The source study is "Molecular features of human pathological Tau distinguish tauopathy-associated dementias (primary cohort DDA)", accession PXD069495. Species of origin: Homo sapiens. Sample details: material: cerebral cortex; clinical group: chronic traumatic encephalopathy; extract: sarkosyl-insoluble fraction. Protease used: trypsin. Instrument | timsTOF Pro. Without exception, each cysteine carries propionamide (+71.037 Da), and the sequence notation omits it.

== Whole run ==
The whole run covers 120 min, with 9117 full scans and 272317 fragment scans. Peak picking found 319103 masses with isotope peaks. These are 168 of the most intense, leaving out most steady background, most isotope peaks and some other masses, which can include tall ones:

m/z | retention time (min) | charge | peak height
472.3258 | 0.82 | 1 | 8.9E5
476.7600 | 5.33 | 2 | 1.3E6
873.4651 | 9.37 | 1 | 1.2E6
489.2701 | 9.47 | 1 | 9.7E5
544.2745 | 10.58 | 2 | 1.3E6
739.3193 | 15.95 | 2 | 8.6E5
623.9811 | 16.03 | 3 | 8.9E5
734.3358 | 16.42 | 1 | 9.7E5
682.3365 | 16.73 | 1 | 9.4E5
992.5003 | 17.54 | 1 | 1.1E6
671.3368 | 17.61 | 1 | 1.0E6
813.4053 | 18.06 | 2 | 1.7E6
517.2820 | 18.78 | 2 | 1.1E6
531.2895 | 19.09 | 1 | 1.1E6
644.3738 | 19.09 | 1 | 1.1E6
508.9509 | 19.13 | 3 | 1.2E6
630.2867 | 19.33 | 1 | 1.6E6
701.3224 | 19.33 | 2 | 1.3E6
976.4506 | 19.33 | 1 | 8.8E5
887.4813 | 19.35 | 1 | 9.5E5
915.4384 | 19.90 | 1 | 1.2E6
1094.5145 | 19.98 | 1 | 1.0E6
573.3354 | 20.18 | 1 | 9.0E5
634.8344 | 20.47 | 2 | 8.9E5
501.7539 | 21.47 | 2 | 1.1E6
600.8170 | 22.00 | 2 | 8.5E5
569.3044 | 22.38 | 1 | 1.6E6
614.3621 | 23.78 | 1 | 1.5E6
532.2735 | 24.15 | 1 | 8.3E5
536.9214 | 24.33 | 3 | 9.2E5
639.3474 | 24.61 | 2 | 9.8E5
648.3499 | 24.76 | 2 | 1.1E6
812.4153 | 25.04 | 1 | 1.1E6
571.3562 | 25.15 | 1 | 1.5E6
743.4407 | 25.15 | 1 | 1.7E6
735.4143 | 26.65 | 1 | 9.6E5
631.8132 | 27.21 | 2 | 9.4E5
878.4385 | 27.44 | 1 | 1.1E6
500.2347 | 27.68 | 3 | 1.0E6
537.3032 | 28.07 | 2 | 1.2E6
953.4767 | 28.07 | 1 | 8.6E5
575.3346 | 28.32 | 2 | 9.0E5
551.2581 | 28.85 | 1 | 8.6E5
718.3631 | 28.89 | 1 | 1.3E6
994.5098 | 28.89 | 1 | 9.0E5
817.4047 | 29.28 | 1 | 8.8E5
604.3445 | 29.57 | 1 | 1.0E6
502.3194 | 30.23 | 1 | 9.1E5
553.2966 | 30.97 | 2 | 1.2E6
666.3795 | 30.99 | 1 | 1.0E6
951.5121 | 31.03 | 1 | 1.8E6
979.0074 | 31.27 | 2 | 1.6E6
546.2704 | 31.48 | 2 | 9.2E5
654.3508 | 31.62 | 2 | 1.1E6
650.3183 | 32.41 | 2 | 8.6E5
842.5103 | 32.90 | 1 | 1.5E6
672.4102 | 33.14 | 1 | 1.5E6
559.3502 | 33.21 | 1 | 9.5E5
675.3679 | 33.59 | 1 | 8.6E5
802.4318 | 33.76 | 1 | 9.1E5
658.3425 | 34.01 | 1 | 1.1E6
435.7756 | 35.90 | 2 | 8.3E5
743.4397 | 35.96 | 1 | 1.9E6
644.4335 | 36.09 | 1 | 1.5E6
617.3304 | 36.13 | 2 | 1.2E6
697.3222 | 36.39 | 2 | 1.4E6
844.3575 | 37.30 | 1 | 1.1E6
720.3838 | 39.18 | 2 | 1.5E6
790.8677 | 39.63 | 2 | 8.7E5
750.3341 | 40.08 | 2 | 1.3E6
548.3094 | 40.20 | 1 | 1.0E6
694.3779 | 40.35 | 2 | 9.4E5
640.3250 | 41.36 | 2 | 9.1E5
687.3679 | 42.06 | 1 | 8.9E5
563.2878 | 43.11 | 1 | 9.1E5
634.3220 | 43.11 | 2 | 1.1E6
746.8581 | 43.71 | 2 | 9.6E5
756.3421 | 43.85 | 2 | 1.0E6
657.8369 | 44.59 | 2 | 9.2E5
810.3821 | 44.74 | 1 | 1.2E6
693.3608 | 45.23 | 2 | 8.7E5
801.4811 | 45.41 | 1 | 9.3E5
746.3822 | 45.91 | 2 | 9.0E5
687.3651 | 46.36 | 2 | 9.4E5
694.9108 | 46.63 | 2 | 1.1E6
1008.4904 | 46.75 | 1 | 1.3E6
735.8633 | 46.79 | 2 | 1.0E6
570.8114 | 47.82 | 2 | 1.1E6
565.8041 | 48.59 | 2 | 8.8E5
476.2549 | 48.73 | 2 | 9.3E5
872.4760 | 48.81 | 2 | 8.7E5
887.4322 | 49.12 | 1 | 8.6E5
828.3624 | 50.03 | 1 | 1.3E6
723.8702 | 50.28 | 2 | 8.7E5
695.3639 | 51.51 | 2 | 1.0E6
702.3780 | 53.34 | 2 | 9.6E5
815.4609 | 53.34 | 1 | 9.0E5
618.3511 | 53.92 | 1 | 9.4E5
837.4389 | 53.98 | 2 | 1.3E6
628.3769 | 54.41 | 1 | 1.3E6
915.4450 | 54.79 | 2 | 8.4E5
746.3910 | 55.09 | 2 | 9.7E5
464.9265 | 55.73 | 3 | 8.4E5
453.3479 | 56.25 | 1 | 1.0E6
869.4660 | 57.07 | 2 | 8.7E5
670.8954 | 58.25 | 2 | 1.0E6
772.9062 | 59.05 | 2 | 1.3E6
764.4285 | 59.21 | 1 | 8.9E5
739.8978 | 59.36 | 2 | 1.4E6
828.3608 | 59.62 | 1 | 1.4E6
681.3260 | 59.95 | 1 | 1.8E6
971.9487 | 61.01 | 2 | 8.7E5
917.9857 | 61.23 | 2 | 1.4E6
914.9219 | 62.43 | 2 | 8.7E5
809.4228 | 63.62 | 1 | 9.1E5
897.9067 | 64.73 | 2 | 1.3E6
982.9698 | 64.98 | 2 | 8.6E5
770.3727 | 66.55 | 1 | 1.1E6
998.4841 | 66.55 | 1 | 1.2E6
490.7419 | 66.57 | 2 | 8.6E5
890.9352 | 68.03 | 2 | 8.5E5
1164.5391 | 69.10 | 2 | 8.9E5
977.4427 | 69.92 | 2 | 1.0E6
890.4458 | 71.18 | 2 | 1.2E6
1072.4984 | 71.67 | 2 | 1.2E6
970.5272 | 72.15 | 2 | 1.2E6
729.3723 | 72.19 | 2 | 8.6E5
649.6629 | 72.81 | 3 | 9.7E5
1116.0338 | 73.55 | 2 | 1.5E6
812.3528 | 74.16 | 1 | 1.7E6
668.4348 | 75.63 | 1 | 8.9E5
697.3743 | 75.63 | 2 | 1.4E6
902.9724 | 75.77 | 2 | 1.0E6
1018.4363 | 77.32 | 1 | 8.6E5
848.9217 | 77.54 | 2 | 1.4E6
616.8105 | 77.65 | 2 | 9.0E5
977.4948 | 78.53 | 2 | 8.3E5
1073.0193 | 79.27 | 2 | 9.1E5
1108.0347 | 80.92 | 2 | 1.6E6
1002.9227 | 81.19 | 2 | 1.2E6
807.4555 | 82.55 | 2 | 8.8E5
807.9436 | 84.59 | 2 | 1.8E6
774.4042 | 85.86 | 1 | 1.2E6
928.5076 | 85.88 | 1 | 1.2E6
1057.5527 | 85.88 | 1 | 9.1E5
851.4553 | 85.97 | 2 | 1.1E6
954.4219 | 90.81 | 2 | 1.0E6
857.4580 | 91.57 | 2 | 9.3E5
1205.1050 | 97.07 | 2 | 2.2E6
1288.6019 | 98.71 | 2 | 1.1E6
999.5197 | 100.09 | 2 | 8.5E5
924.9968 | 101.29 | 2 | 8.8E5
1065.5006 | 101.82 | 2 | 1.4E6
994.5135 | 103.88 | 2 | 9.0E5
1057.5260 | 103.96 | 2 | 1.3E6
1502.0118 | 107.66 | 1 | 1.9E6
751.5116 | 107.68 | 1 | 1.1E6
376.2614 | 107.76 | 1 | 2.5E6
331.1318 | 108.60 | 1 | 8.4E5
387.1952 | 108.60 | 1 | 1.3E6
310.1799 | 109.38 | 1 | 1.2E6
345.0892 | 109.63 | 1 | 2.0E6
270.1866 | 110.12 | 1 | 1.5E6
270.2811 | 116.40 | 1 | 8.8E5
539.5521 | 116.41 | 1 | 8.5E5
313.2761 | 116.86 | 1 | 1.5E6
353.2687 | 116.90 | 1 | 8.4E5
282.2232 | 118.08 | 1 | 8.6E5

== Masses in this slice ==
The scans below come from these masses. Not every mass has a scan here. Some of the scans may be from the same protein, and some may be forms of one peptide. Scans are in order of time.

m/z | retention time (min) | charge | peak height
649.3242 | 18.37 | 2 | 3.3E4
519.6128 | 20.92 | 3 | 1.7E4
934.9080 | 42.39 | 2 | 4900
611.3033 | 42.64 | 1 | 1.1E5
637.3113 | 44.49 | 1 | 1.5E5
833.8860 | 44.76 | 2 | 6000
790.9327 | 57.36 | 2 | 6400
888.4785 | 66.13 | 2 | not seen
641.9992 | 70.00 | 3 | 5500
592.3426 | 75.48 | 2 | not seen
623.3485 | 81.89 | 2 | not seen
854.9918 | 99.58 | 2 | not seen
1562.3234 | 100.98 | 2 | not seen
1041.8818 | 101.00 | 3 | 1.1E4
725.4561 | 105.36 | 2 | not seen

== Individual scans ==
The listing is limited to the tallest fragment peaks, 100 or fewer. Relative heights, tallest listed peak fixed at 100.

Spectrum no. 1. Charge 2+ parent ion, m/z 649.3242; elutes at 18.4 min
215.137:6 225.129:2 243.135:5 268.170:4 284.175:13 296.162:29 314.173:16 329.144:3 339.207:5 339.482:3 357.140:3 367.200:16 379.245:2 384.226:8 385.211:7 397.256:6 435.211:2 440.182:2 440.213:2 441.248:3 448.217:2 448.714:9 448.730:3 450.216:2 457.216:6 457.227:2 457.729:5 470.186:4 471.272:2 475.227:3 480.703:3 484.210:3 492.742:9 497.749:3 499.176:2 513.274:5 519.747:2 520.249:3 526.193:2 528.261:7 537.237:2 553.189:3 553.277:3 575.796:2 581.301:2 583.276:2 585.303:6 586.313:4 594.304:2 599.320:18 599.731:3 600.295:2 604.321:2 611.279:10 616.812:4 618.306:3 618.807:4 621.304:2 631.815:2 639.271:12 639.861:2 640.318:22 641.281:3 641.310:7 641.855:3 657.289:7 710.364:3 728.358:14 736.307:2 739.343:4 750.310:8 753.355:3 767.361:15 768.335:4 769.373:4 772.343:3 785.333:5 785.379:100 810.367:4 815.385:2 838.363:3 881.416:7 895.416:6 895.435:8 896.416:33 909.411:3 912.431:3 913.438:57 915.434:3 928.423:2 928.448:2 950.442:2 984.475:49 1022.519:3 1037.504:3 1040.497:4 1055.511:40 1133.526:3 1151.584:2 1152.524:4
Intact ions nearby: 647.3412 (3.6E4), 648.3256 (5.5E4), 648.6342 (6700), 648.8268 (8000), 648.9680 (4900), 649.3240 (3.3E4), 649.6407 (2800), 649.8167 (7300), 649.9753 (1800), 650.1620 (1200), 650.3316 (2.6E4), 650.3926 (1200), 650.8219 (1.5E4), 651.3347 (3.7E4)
Best hit: ELAAQGESDLHK - confident, 99%
Source protein: Isoform 4 of Dual specificity calcium/calmodulin-dependent 3',5'-cyclic nucleotide phosphodiesterase 1A (PDE1A, P54750-4)
Matched peaks:
- 785.38: y7
- 913.44: y8
- 984.48: y9
- 1055.51: y10
- 896.42: y8-NH3
- 296.16: b3-H2O
- 640.32: prec-H2O^2
- 599.32: y5
- 314.17: b3
- 367.20: b4-H2O
- 767.36: y7-H2O
- 728.36: y6
- 284.18: y2
- 492.74: y9^2
- 448.71: y8-NH3^2
- 384.23: int(LAAQ)
- 895.44: y8-H2O
- 528.26: y10^2
- 385.21: b4
- 397.26: y3
- 215.14: a2
- 513.27: b5
- 243.14: b2
- 1133.53: b11-H2O
- 1037.50: y10-H2O
- 520.25: y10-NH3^2+i
- 448.22: y8-H2O^2
- 457.23: y8^2
- 519.75: y10-NH3^2
- 581.30: y5-H2O
- 575.80: y11-H2O^2
- 1151.58: y11-NH3
- 379.25: y3-H2O

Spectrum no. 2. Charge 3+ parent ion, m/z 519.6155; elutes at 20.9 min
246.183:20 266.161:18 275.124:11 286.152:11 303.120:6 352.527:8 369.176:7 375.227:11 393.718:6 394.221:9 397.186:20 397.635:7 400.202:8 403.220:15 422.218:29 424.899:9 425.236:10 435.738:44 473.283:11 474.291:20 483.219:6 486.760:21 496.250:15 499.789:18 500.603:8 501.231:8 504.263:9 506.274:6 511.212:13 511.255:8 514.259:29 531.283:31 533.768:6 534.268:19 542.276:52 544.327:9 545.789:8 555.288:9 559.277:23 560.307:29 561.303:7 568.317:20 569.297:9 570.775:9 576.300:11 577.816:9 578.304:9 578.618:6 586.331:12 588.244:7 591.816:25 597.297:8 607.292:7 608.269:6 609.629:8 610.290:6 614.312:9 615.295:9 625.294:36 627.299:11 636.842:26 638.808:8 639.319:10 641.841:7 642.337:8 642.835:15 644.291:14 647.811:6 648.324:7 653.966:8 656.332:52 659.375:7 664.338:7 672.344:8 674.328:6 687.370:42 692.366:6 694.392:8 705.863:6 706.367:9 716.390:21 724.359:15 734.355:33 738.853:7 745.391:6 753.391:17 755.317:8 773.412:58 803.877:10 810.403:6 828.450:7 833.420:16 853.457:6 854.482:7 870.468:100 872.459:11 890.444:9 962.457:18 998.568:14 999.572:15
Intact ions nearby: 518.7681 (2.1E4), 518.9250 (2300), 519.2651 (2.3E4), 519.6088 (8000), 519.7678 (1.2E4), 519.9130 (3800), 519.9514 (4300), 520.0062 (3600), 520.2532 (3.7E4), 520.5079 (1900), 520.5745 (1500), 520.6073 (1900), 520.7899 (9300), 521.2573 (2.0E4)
Best hit: unknown

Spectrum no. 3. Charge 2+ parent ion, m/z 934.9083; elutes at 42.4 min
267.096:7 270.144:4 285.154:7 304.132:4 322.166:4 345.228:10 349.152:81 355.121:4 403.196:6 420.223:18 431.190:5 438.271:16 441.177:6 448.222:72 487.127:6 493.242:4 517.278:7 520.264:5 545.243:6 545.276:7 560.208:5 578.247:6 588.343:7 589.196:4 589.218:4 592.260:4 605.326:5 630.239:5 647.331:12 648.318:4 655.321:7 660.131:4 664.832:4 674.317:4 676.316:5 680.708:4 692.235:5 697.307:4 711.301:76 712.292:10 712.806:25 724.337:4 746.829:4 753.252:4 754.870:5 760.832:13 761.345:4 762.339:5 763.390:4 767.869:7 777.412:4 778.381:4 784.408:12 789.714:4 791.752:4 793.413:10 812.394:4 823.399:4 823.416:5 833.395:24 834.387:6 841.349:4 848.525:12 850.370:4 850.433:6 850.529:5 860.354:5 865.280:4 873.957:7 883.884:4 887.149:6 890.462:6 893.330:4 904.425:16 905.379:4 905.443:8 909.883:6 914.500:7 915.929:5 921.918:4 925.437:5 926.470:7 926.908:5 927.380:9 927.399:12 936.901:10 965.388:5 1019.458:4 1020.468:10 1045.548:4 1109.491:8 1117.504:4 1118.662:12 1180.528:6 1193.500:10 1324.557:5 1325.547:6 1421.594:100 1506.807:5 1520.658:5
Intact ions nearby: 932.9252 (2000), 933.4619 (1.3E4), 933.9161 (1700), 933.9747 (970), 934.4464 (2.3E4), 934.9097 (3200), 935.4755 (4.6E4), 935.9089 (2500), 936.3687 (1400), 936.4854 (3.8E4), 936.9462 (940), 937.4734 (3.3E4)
Best hit: YGQVPMCDAGEQCAVR - confident, 99%
Source protein: Cocaine- and amphetamine-regulated transcript protein (CARTPT, Q16568)
Matched peaks:
- 1421.59: y12
- 349.15: b3
- 711.30: y12^2
- 448.22: b4
- 833.40: y7
- 420.22: a4
- 904.43: y8
- 760.83: y13^2
- 647.33: y5
- 1193.50: y10
- 345.23: y3
- 517.28: a5
- 285.15: int(GQV)
- 545.28: b5
- 676.32: b6
- 1324.56: y11
- 965.39: b8
- 1520.66: y13
- 431.19: b4-NH3
- 648.32: a6
- 850.37: b7
- 1019.46: y9

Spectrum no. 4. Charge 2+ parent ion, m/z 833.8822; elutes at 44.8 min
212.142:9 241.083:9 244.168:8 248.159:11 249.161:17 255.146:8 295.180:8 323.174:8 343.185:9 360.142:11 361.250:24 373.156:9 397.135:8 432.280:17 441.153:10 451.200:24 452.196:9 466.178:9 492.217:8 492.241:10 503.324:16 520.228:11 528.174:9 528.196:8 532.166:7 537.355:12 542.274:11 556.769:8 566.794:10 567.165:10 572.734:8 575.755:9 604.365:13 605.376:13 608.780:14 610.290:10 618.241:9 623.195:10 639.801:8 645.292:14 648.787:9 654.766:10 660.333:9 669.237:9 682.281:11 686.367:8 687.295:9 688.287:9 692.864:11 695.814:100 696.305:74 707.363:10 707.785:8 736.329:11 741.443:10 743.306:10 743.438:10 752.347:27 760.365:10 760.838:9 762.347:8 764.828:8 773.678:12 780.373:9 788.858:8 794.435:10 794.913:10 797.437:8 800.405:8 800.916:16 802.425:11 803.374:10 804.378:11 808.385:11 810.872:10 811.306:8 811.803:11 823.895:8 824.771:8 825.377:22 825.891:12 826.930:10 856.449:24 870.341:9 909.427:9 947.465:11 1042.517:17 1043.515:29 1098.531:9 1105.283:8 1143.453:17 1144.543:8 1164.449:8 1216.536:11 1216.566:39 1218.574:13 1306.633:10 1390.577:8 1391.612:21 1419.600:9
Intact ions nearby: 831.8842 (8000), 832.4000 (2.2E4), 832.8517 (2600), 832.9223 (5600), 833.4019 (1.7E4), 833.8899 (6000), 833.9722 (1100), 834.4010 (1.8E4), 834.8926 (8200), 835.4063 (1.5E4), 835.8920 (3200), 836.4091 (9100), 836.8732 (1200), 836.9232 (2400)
Best hit: YICCGEDHTAALTK - confident, 99%
Source protein: Probable E3 ubiquitin-protein ligase HERC4 (HERC4, Q5GLZ8)
Matched peaks:
- 695.81: y12^2
- 1216.57: y11
- 752.35: y13^2
- 361.25: y3
- 856.45: y8
- 451.20: b3
- 825.38: prec-NH3^2
- 1391.61: a12
- 432.28: y4
- 1042.52: y10
- 249.16: a2
- 503.32: y5
- 608.78: y11^2
- 604.37: y6
- 248.16: y2
- 682.28: b5
- 687.30: y12-NH3^2
- 760.84: b13^2
- 1419.60: b12
- 618.24: b10^2
- 1164.45: b9
- 811.31: b6

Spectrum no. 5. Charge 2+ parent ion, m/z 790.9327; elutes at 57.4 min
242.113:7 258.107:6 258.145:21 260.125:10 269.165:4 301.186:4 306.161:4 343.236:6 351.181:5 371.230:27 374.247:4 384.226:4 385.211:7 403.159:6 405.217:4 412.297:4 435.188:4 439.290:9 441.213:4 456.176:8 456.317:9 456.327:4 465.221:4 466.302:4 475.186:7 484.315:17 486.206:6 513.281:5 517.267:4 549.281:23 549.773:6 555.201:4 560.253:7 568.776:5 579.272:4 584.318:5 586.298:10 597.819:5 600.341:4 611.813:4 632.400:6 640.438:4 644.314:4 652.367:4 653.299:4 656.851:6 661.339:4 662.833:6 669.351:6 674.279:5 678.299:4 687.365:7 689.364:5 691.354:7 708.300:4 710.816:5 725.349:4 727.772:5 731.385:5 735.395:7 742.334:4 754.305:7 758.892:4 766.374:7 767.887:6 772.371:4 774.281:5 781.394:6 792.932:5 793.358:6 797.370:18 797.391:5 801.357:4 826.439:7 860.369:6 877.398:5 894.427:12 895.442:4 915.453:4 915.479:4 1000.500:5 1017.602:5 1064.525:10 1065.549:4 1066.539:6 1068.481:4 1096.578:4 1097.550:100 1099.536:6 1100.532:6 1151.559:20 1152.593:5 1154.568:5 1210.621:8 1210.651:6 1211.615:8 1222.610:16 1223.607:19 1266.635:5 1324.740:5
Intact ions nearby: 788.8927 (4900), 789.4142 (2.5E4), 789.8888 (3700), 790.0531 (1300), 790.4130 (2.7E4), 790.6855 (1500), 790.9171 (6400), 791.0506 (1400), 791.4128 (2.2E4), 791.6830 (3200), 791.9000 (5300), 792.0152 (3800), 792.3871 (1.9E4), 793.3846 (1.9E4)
Best hit: TGVLLPSSPEAEVPGK - probable, 90%
Source protein: NUAK family SNF1-like kinase 1 (NUAK1, O60285)
Matched peaks:
- 1097.55: y11
- 371.23: b4
- 549.28: y11^2
- 258.15: b3
- 484.32: b5
- 456.32: a5
- 1211.62: y12+i
- 1210.62: y12
- 826.44: y8
- 385.21: int(LPSS)
- 343.24: a4
- 1000.50: y10
- 301.19: y3
- 466.30: b5-H2O
- 895.44: y9-H2O
- 600.34: y6

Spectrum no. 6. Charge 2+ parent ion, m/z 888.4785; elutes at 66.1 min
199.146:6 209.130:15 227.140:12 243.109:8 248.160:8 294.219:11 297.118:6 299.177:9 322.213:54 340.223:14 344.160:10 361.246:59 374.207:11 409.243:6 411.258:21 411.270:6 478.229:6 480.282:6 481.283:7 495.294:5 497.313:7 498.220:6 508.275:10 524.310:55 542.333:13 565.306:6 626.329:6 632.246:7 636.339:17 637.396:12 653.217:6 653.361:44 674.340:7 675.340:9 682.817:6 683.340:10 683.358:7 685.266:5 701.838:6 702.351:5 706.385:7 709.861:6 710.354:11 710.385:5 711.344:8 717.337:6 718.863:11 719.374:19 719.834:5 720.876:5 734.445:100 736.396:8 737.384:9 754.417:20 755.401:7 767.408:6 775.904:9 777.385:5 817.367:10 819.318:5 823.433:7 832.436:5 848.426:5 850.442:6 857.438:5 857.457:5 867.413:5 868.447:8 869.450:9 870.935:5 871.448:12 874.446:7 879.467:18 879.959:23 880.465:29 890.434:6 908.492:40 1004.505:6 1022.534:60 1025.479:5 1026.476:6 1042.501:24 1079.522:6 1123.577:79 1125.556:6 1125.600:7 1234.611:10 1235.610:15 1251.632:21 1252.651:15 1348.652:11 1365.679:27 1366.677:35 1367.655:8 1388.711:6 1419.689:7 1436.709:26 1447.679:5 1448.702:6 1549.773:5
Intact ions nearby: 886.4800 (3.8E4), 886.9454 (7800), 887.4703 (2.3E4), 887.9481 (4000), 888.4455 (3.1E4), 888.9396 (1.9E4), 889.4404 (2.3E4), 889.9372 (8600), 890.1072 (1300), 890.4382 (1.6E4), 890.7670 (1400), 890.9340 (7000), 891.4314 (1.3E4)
Best hit: none found

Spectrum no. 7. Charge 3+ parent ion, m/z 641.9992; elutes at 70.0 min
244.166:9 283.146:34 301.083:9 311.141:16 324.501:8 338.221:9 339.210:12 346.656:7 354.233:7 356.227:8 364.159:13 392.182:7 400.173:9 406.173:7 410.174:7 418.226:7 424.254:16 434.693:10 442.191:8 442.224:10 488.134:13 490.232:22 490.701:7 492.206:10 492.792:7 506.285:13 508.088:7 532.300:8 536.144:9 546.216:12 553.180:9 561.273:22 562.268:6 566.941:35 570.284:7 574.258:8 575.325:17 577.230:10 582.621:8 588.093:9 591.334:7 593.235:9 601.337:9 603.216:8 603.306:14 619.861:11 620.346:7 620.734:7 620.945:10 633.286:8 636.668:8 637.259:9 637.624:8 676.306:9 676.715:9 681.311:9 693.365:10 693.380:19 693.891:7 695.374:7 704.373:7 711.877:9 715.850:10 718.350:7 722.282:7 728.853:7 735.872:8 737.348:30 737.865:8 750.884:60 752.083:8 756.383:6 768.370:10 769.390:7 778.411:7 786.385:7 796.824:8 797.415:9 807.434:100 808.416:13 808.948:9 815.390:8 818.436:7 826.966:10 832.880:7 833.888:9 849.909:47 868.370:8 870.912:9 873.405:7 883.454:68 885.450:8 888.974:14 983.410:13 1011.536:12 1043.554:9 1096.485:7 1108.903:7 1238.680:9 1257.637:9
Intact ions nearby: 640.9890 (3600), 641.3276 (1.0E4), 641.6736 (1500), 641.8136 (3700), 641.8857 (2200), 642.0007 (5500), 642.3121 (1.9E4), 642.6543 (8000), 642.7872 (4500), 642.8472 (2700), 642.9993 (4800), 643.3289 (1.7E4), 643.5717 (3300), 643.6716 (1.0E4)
Best hit: FYIDFGGLKPAGSEPTPK - confident, 99%
Source protein: Electrogenic aspartate/glutamate antiporter SLC25A12, mitochondrial (SLC25A12, O75746)
Matched peaks:
- 807.43: y16^2
- 883.45: y9
- 750.88: y15^2
- 283.15: a2
- 693.38: y14^2
- 424.25: y4-H2O
- 311.14: b2
- 888.97: y17^2
- 506.29: y10^2
- 1011.54: y10
- 442.22: y9^2
- 244.17: y2
- 1238.68: y13
- 392.18: int(YID)
- 591.33: y12^2

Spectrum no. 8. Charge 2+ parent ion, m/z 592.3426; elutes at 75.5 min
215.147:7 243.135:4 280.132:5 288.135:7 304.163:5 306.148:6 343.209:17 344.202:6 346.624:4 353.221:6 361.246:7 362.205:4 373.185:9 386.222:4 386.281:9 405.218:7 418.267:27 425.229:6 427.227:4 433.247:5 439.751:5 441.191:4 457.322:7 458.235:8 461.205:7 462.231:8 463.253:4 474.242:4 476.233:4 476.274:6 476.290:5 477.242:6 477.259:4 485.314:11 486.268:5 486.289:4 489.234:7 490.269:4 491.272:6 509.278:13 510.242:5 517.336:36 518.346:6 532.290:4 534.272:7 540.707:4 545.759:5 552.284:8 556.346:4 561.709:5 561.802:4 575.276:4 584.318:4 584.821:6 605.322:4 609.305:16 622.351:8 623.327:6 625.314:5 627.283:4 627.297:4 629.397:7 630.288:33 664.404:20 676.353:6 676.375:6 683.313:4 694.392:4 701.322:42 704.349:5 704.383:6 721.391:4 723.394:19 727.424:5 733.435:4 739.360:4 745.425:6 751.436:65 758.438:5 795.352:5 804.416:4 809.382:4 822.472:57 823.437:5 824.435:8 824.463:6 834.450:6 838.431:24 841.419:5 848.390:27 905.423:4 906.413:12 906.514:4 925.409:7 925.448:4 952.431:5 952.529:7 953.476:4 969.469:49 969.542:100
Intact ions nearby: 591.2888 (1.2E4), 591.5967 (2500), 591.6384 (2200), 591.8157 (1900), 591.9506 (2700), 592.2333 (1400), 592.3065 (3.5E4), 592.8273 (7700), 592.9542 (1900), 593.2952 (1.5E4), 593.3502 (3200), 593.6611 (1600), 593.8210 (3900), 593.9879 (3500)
Best hit: TIFASFVGITK - confident, 99%
Source protein: Synaptic vesicle glycoprotein 2B (SV2B, Q7L1I2)
Matched peaks:
- 969.54: y9
- 751.44: y7
- 822.47: y8
- 517.34: y5
- 418.27: y4
- 664.40: y6
- 288.14: int(FAS-H2O)
- 361.25: y3
- 306.15: int(FAS)
- 476.27: y9-H2O^2
- 433.25: b4
- 823.44: b8
- 362.21: b3

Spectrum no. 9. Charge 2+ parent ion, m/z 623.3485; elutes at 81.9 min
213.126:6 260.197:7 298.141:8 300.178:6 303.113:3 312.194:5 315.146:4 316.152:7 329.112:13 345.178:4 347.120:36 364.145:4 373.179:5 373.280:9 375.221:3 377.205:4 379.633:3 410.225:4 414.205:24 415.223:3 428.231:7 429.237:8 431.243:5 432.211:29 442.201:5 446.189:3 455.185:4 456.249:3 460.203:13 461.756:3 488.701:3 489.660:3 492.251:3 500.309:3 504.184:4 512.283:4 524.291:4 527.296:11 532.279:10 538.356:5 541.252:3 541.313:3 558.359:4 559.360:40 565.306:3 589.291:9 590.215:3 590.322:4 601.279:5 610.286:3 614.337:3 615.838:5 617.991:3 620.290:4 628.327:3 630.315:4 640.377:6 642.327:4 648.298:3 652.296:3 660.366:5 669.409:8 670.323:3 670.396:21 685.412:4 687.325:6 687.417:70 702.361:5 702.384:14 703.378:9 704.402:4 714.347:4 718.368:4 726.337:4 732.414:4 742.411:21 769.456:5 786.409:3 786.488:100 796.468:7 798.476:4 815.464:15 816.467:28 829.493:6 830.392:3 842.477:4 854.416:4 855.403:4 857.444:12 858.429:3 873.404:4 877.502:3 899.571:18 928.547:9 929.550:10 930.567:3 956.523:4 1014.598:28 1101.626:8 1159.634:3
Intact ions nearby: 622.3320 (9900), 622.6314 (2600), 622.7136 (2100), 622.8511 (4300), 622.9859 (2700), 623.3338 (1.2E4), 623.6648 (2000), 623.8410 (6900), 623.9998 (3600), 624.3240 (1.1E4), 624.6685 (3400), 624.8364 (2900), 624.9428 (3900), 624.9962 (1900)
Best hit: SGSDIVQWLIK - confident, 99%
Source protein: Regulator of G-protein signaling 7 (RGS7, P49802)
Matched peaks:
- 786.49: y6
- 687.42: y5
- 559.36: y4
- 347.12: b4
- 432.21: a5
- 1014.60: y8
- 670.40: y5-NH3
- 899.57: y7
- 329.11: b4-H2O
- 460.20: b5
- 527.30: int(IVQW)
- 373.28: y3
- 298.14: int(SDI-H2O)
- 1101.63: y9
- 260.20: y2
- 316.15: int(SDI)
- 428.23: int(QWL)
- 687.33: b7
- 769.46: y6-NH3
- 873.40: b8
- 315.15: int(QW)
- 855.40: b8-H2O
- 614.34: prec-H2O^2
- 541.31: int(QWLI)

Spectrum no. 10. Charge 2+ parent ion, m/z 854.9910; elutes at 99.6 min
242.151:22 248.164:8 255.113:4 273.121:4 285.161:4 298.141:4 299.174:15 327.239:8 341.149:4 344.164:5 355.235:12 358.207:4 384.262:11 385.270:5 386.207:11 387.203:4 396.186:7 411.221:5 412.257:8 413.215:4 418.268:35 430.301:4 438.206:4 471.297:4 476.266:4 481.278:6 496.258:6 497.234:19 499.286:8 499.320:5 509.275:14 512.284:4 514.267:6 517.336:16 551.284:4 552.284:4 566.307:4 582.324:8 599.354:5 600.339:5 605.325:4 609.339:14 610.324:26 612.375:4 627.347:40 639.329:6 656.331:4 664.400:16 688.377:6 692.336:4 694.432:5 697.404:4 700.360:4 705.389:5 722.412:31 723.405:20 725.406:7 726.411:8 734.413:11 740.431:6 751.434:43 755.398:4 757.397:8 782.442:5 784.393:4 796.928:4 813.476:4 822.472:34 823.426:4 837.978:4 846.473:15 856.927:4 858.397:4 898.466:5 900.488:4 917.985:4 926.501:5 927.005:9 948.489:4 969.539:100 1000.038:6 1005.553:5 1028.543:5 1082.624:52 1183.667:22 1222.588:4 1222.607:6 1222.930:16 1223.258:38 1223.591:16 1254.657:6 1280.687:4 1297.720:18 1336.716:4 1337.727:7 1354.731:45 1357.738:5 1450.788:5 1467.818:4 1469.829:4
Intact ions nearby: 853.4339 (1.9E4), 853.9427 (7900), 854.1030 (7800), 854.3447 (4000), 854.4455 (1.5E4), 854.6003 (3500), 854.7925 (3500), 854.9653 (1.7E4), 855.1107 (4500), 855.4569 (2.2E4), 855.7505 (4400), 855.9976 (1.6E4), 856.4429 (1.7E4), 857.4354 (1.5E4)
Relative to scan 8, the neutral mass is about 525.30 Da heavier. The peaks in common include that scan's y4, y5, y6, y7, y8 and y9.
Best hit: GAILGNTIFASFVGITK - confident, 99%
Source protein: Synaptic vesicle glycoprotein 2B (SV2B, Q7L1I2)
Matched peaks:
- 969.54: y9
- 1082.62: y10
- 1354.73: y13
- 751.43: y7
- 627.35: b7
- 418.27: y4
- 822.47: y8
- 722.41: b8-H2O
- 610.32: b7-NH3
- 1183.67: y11
- 242.15: b3
- 723.41: b8-NH3
- 1297.72: y12
- 664.40: y6
- 517.34: y5
- 846.47: prec-NH3^2
- 509.28: b6-NH3
- 609.34: b7-H2O
- 355.24: b4
- 384.26: a5
- 386.21: int(LGNT)
- 734.41: y14^2
- 248.16: y2
- 327.24: a4
- 412.26: b5
- 725.41: y14-H2O^2
- 1337.73: y13-NH3
- 740.43: b8
- 1450.79: y14-NH3
- 1028.54: b11-NH3
- 499.32: y5-H2O
- 782.44: y15-NH3^2
- 599.35: a7
- 1280.69: y12-NH3
- 1467.82: y14
- 476.27: y9-H2O^2
- 1336.72: y13-H2O
- 273.12: int(GNT)

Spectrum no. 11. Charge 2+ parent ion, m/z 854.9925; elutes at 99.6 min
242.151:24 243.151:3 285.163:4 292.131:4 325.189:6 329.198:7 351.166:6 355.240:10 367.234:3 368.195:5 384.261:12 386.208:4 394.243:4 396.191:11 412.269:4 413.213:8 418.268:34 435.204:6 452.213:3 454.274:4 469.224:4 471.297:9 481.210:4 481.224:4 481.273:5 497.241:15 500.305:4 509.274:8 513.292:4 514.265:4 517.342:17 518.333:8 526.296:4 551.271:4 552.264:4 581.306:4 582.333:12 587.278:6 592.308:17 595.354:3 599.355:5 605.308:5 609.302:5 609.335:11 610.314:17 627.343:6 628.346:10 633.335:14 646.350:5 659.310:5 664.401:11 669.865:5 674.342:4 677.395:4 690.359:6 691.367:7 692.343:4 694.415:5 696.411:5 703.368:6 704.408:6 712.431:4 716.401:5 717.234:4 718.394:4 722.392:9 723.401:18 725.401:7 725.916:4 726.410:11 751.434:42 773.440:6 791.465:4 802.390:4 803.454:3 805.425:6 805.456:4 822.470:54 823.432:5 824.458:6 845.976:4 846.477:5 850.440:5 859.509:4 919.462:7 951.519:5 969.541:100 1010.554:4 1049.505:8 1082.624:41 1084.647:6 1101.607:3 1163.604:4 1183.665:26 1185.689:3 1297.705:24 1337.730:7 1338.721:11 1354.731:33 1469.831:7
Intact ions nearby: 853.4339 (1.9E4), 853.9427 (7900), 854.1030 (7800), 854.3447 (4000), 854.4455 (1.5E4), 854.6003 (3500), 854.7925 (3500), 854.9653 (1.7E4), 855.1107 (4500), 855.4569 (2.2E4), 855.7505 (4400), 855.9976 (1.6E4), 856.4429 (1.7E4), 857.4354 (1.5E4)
Same precursor as scan 10 and at about the same time. Recurring here: scan 10's y6, y7, y8, y9, y10, y11, y12 and y13.
Best hit: GAILGNTIFASFVGITK - confident, 99%
Source protein: Synaptic vesicle glycoprotein 2B (SV2B, Q7L1I2)
Matched peaks:
- 969.54: y9
- 822.47: y8
- 751.43: y7
- 1082.62: y10
- 418.27: y4
- 1354.73: y13
- 1183.67: y11
- 1297.71: y12
- 242.15: b3
- 723.40: b8-NH3
- 517.34: y5
- 610.31: b7-NH3
- 664.40: y6
- 609.34: b7-H2O
- 355.24: b4
- 509.27: b6-NH3
- 725.40: y14-H2O^2
- 1337.73: y13-NH3
- 627.34: b7
- 846.48: prec-NH3^2
- 951.52: y9-H2O
- 526.30: b6
- 500.31: y5-NH3
- 394.24: b5-H2O
- 845.98: prec-H2O^2
- 805.46: y8-NH3

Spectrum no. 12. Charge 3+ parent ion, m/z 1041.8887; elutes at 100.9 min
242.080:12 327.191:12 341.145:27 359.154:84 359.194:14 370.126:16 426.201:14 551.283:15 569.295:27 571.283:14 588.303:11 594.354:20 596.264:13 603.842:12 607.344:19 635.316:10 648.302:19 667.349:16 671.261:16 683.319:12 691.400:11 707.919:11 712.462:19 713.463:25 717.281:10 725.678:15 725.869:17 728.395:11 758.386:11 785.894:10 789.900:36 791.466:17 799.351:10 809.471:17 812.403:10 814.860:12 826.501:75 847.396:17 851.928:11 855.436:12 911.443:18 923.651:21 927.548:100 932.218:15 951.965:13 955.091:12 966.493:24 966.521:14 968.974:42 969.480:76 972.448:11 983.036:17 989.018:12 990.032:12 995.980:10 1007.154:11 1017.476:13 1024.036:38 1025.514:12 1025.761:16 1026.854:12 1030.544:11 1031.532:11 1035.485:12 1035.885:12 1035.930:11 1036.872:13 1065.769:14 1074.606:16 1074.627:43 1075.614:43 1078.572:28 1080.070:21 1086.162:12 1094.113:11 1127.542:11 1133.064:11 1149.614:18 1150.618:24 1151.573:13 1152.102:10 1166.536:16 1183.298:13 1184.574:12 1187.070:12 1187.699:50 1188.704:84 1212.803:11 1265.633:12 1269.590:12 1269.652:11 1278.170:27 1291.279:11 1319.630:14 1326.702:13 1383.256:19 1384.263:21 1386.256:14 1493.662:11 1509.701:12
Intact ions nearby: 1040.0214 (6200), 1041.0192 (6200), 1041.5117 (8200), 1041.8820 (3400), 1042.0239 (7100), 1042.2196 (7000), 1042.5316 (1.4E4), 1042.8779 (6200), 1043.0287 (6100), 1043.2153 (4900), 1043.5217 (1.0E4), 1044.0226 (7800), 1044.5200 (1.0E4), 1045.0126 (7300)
Best hit: DGSVPLPAEVLAGGCAGGSQVIFTNPLE(+14.02)IVK - unlikely, 35%; or another sequence or form - likely, 65%
Source protein: Electrogenic aspartate/glutamate antiporter SLC25A12, mitochondrial (SLC25A12, O75746), if the peptide is right
Matched peaks:
- 927.55: y8
- 359.15: b4
- 826.50: y7
- 1187.70: y10
- 1074.63: y9
- 1078.57: b11
- 1278.17: y25^2
- 341.15: b4-H2O
- 569.30: b6
- 1150.62: b12+i
- 1080.07: y21^2
- 594.35: y10^2
- 1383.26: y27^2
- 712.46: y6
- 607.34: int(PLPAEV)
- 1149.61: b12
- 809.47: y7-NH3
- 551.28: b6-H2O
- 1035.89: prec-H2O^3
- 242.08: b3-H2O
- 707.92: y12^2
- 1269.65: y25-NH3^2

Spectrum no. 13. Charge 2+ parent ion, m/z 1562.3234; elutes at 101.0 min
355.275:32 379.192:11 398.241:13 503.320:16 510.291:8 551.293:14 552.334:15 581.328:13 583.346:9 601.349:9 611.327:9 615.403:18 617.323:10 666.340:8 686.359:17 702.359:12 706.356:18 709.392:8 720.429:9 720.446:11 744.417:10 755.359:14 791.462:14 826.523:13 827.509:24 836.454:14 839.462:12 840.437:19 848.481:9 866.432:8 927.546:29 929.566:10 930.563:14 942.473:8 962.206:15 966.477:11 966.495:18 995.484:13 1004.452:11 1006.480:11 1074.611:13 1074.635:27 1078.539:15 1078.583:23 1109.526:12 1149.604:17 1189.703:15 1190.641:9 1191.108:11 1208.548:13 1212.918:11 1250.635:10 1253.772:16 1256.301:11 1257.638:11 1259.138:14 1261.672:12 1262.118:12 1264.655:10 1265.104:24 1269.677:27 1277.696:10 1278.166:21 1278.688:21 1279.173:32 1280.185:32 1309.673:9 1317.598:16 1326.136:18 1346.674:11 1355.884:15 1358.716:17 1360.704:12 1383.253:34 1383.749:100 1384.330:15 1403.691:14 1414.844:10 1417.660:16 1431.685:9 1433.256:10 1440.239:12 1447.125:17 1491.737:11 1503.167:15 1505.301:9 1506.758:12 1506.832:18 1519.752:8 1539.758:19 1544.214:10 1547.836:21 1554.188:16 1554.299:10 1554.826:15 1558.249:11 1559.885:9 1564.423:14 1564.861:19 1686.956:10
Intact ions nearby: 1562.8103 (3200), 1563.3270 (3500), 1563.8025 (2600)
Best hit: DGSVPLPAEVLAGGCAGGSQVIFTNPLE(+14.02)IVK - unlikely, 35%; or another sequence or form - likely, 65%
Source protein: Electrogenic aspartate/glutamate antiporter SLC25A12, mitochondrial (SLC25A12, O75746), if the peptide is right
Matched peaks:
- 1383.75: y27^2+i
- 1383.25: y27^2
- 927.55: y8
- 1269.68: y25-NH3^2
- 1078.58: b11
- 1278.17: y25^2
- 615.40: y5
- 1149.60: b12
- 551.29: b6-H2O
- 1074.61: y9
- 1414.84: y12
- 1686.96: y16
- 866.43: b9
- 666.34: b7

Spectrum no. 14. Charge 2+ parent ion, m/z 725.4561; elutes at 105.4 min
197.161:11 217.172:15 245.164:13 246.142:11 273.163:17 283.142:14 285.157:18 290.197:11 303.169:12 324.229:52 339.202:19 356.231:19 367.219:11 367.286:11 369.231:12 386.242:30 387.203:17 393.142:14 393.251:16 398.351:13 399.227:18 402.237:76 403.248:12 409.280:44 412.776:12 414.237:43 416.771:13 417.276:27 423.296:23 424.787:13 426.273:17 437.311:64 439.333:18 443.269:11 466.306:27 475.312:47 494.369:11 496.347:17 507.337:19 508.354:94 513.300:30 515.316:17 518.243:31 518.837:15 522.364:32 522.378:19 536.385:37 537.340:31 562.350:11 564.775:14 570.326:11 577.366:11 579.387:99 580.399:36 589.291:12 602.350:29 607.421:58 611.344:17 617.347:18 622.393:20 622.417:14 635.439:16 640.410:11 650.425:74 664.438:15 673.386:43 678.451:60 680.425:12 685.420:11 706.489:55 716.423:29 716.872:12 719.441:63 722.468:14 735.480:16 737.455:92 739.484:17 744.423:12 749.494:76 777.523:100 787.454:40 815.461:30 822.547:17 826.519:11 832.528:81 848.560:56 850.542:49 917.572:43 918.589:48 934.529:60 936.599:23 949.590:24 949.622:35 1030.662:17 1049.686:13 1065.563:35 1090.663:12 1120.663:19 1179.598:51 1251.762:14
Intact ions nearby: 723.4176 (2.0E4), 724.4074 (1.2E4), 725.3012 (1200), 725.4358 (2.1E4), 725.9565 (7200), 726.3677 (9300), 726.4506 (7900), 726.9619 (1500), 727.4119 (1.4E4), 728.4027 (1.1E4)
Best hit: VVPILLAAASLVGGGL - confident, 99%
Source protein: Synaptic vesicle glycoprotein 2B (SV2B, Q7L1I2)
Matched peaks:
- 777.52: b8
- 579.39: int(PILLAA)
- 402.24: y5
- 437.31: int(PILL)
- 848.56: b9
- 706.49: b7
- 324.23: int(PIL)
- 409.28: b4
- 673.39: y8
- 917.57: b10-H2O
- 522.36: b5
- 815.46: y10
- 602.35: y7
- 423.30: int(VPIL)
- 285.16: y4-H2O
- 515.32: y6
- 1030.66: b11-H2O
- 635.44: b6
- 1251.76: y14
- 303.17: y4
- 744.42: y9
- 246.14: y3
- 494.37: a5

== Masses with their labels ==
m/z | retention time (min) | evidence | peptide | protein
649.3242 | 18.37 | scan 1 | ELAAQGESDLHK | PDE1A
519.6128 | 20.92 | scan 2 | not assigned | -
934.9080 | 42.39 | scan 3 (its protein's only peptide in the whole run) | YGQVPMCDAGEQCAVR | CARTPT (rests on one peptide)
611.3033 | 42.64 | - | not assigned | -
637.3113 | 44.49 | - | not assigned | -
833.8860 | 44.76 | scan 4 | YICCGEDHTAALTK | HERC4
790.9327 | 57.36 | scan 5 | TGVLLPSSPEAEVPGK | NUAK1
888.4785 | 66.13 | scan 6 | not assigned | -
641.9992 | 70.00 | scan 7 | FYIDFGGLKPAGSEPTPK | SLC25A12
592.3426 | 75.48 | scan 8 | TIFASFVGITK | SV2B
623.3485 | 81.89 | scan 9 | SGSDIVQWLIK | RGS7
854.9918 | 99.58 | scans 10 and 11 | GAILGNTIFASFVGITK | SV2B
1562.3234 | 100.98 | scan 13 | DGSVPLPAEVLAGGCAGGSQVIFTNPLE(+14.02)IVK (only a guess) | SLC25A12, if the peptide is right
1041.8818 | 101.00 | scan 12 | DGSVPLPAEVLAGGCAGGSQVIFTNPLE(+14.02)IVK (only a guess) | SLC25A12, if the peptide is right
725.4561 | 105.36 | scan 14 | VVPILLAAASLVGGGL | SV2B

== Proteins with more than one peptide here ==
- Scans 8, 10, 11 and 14: 3 peptides of Synaptic vesicle glycoprotein 2B (SV2B, Q7L1I2). These scans cover residues 637-669 of its 683 residues.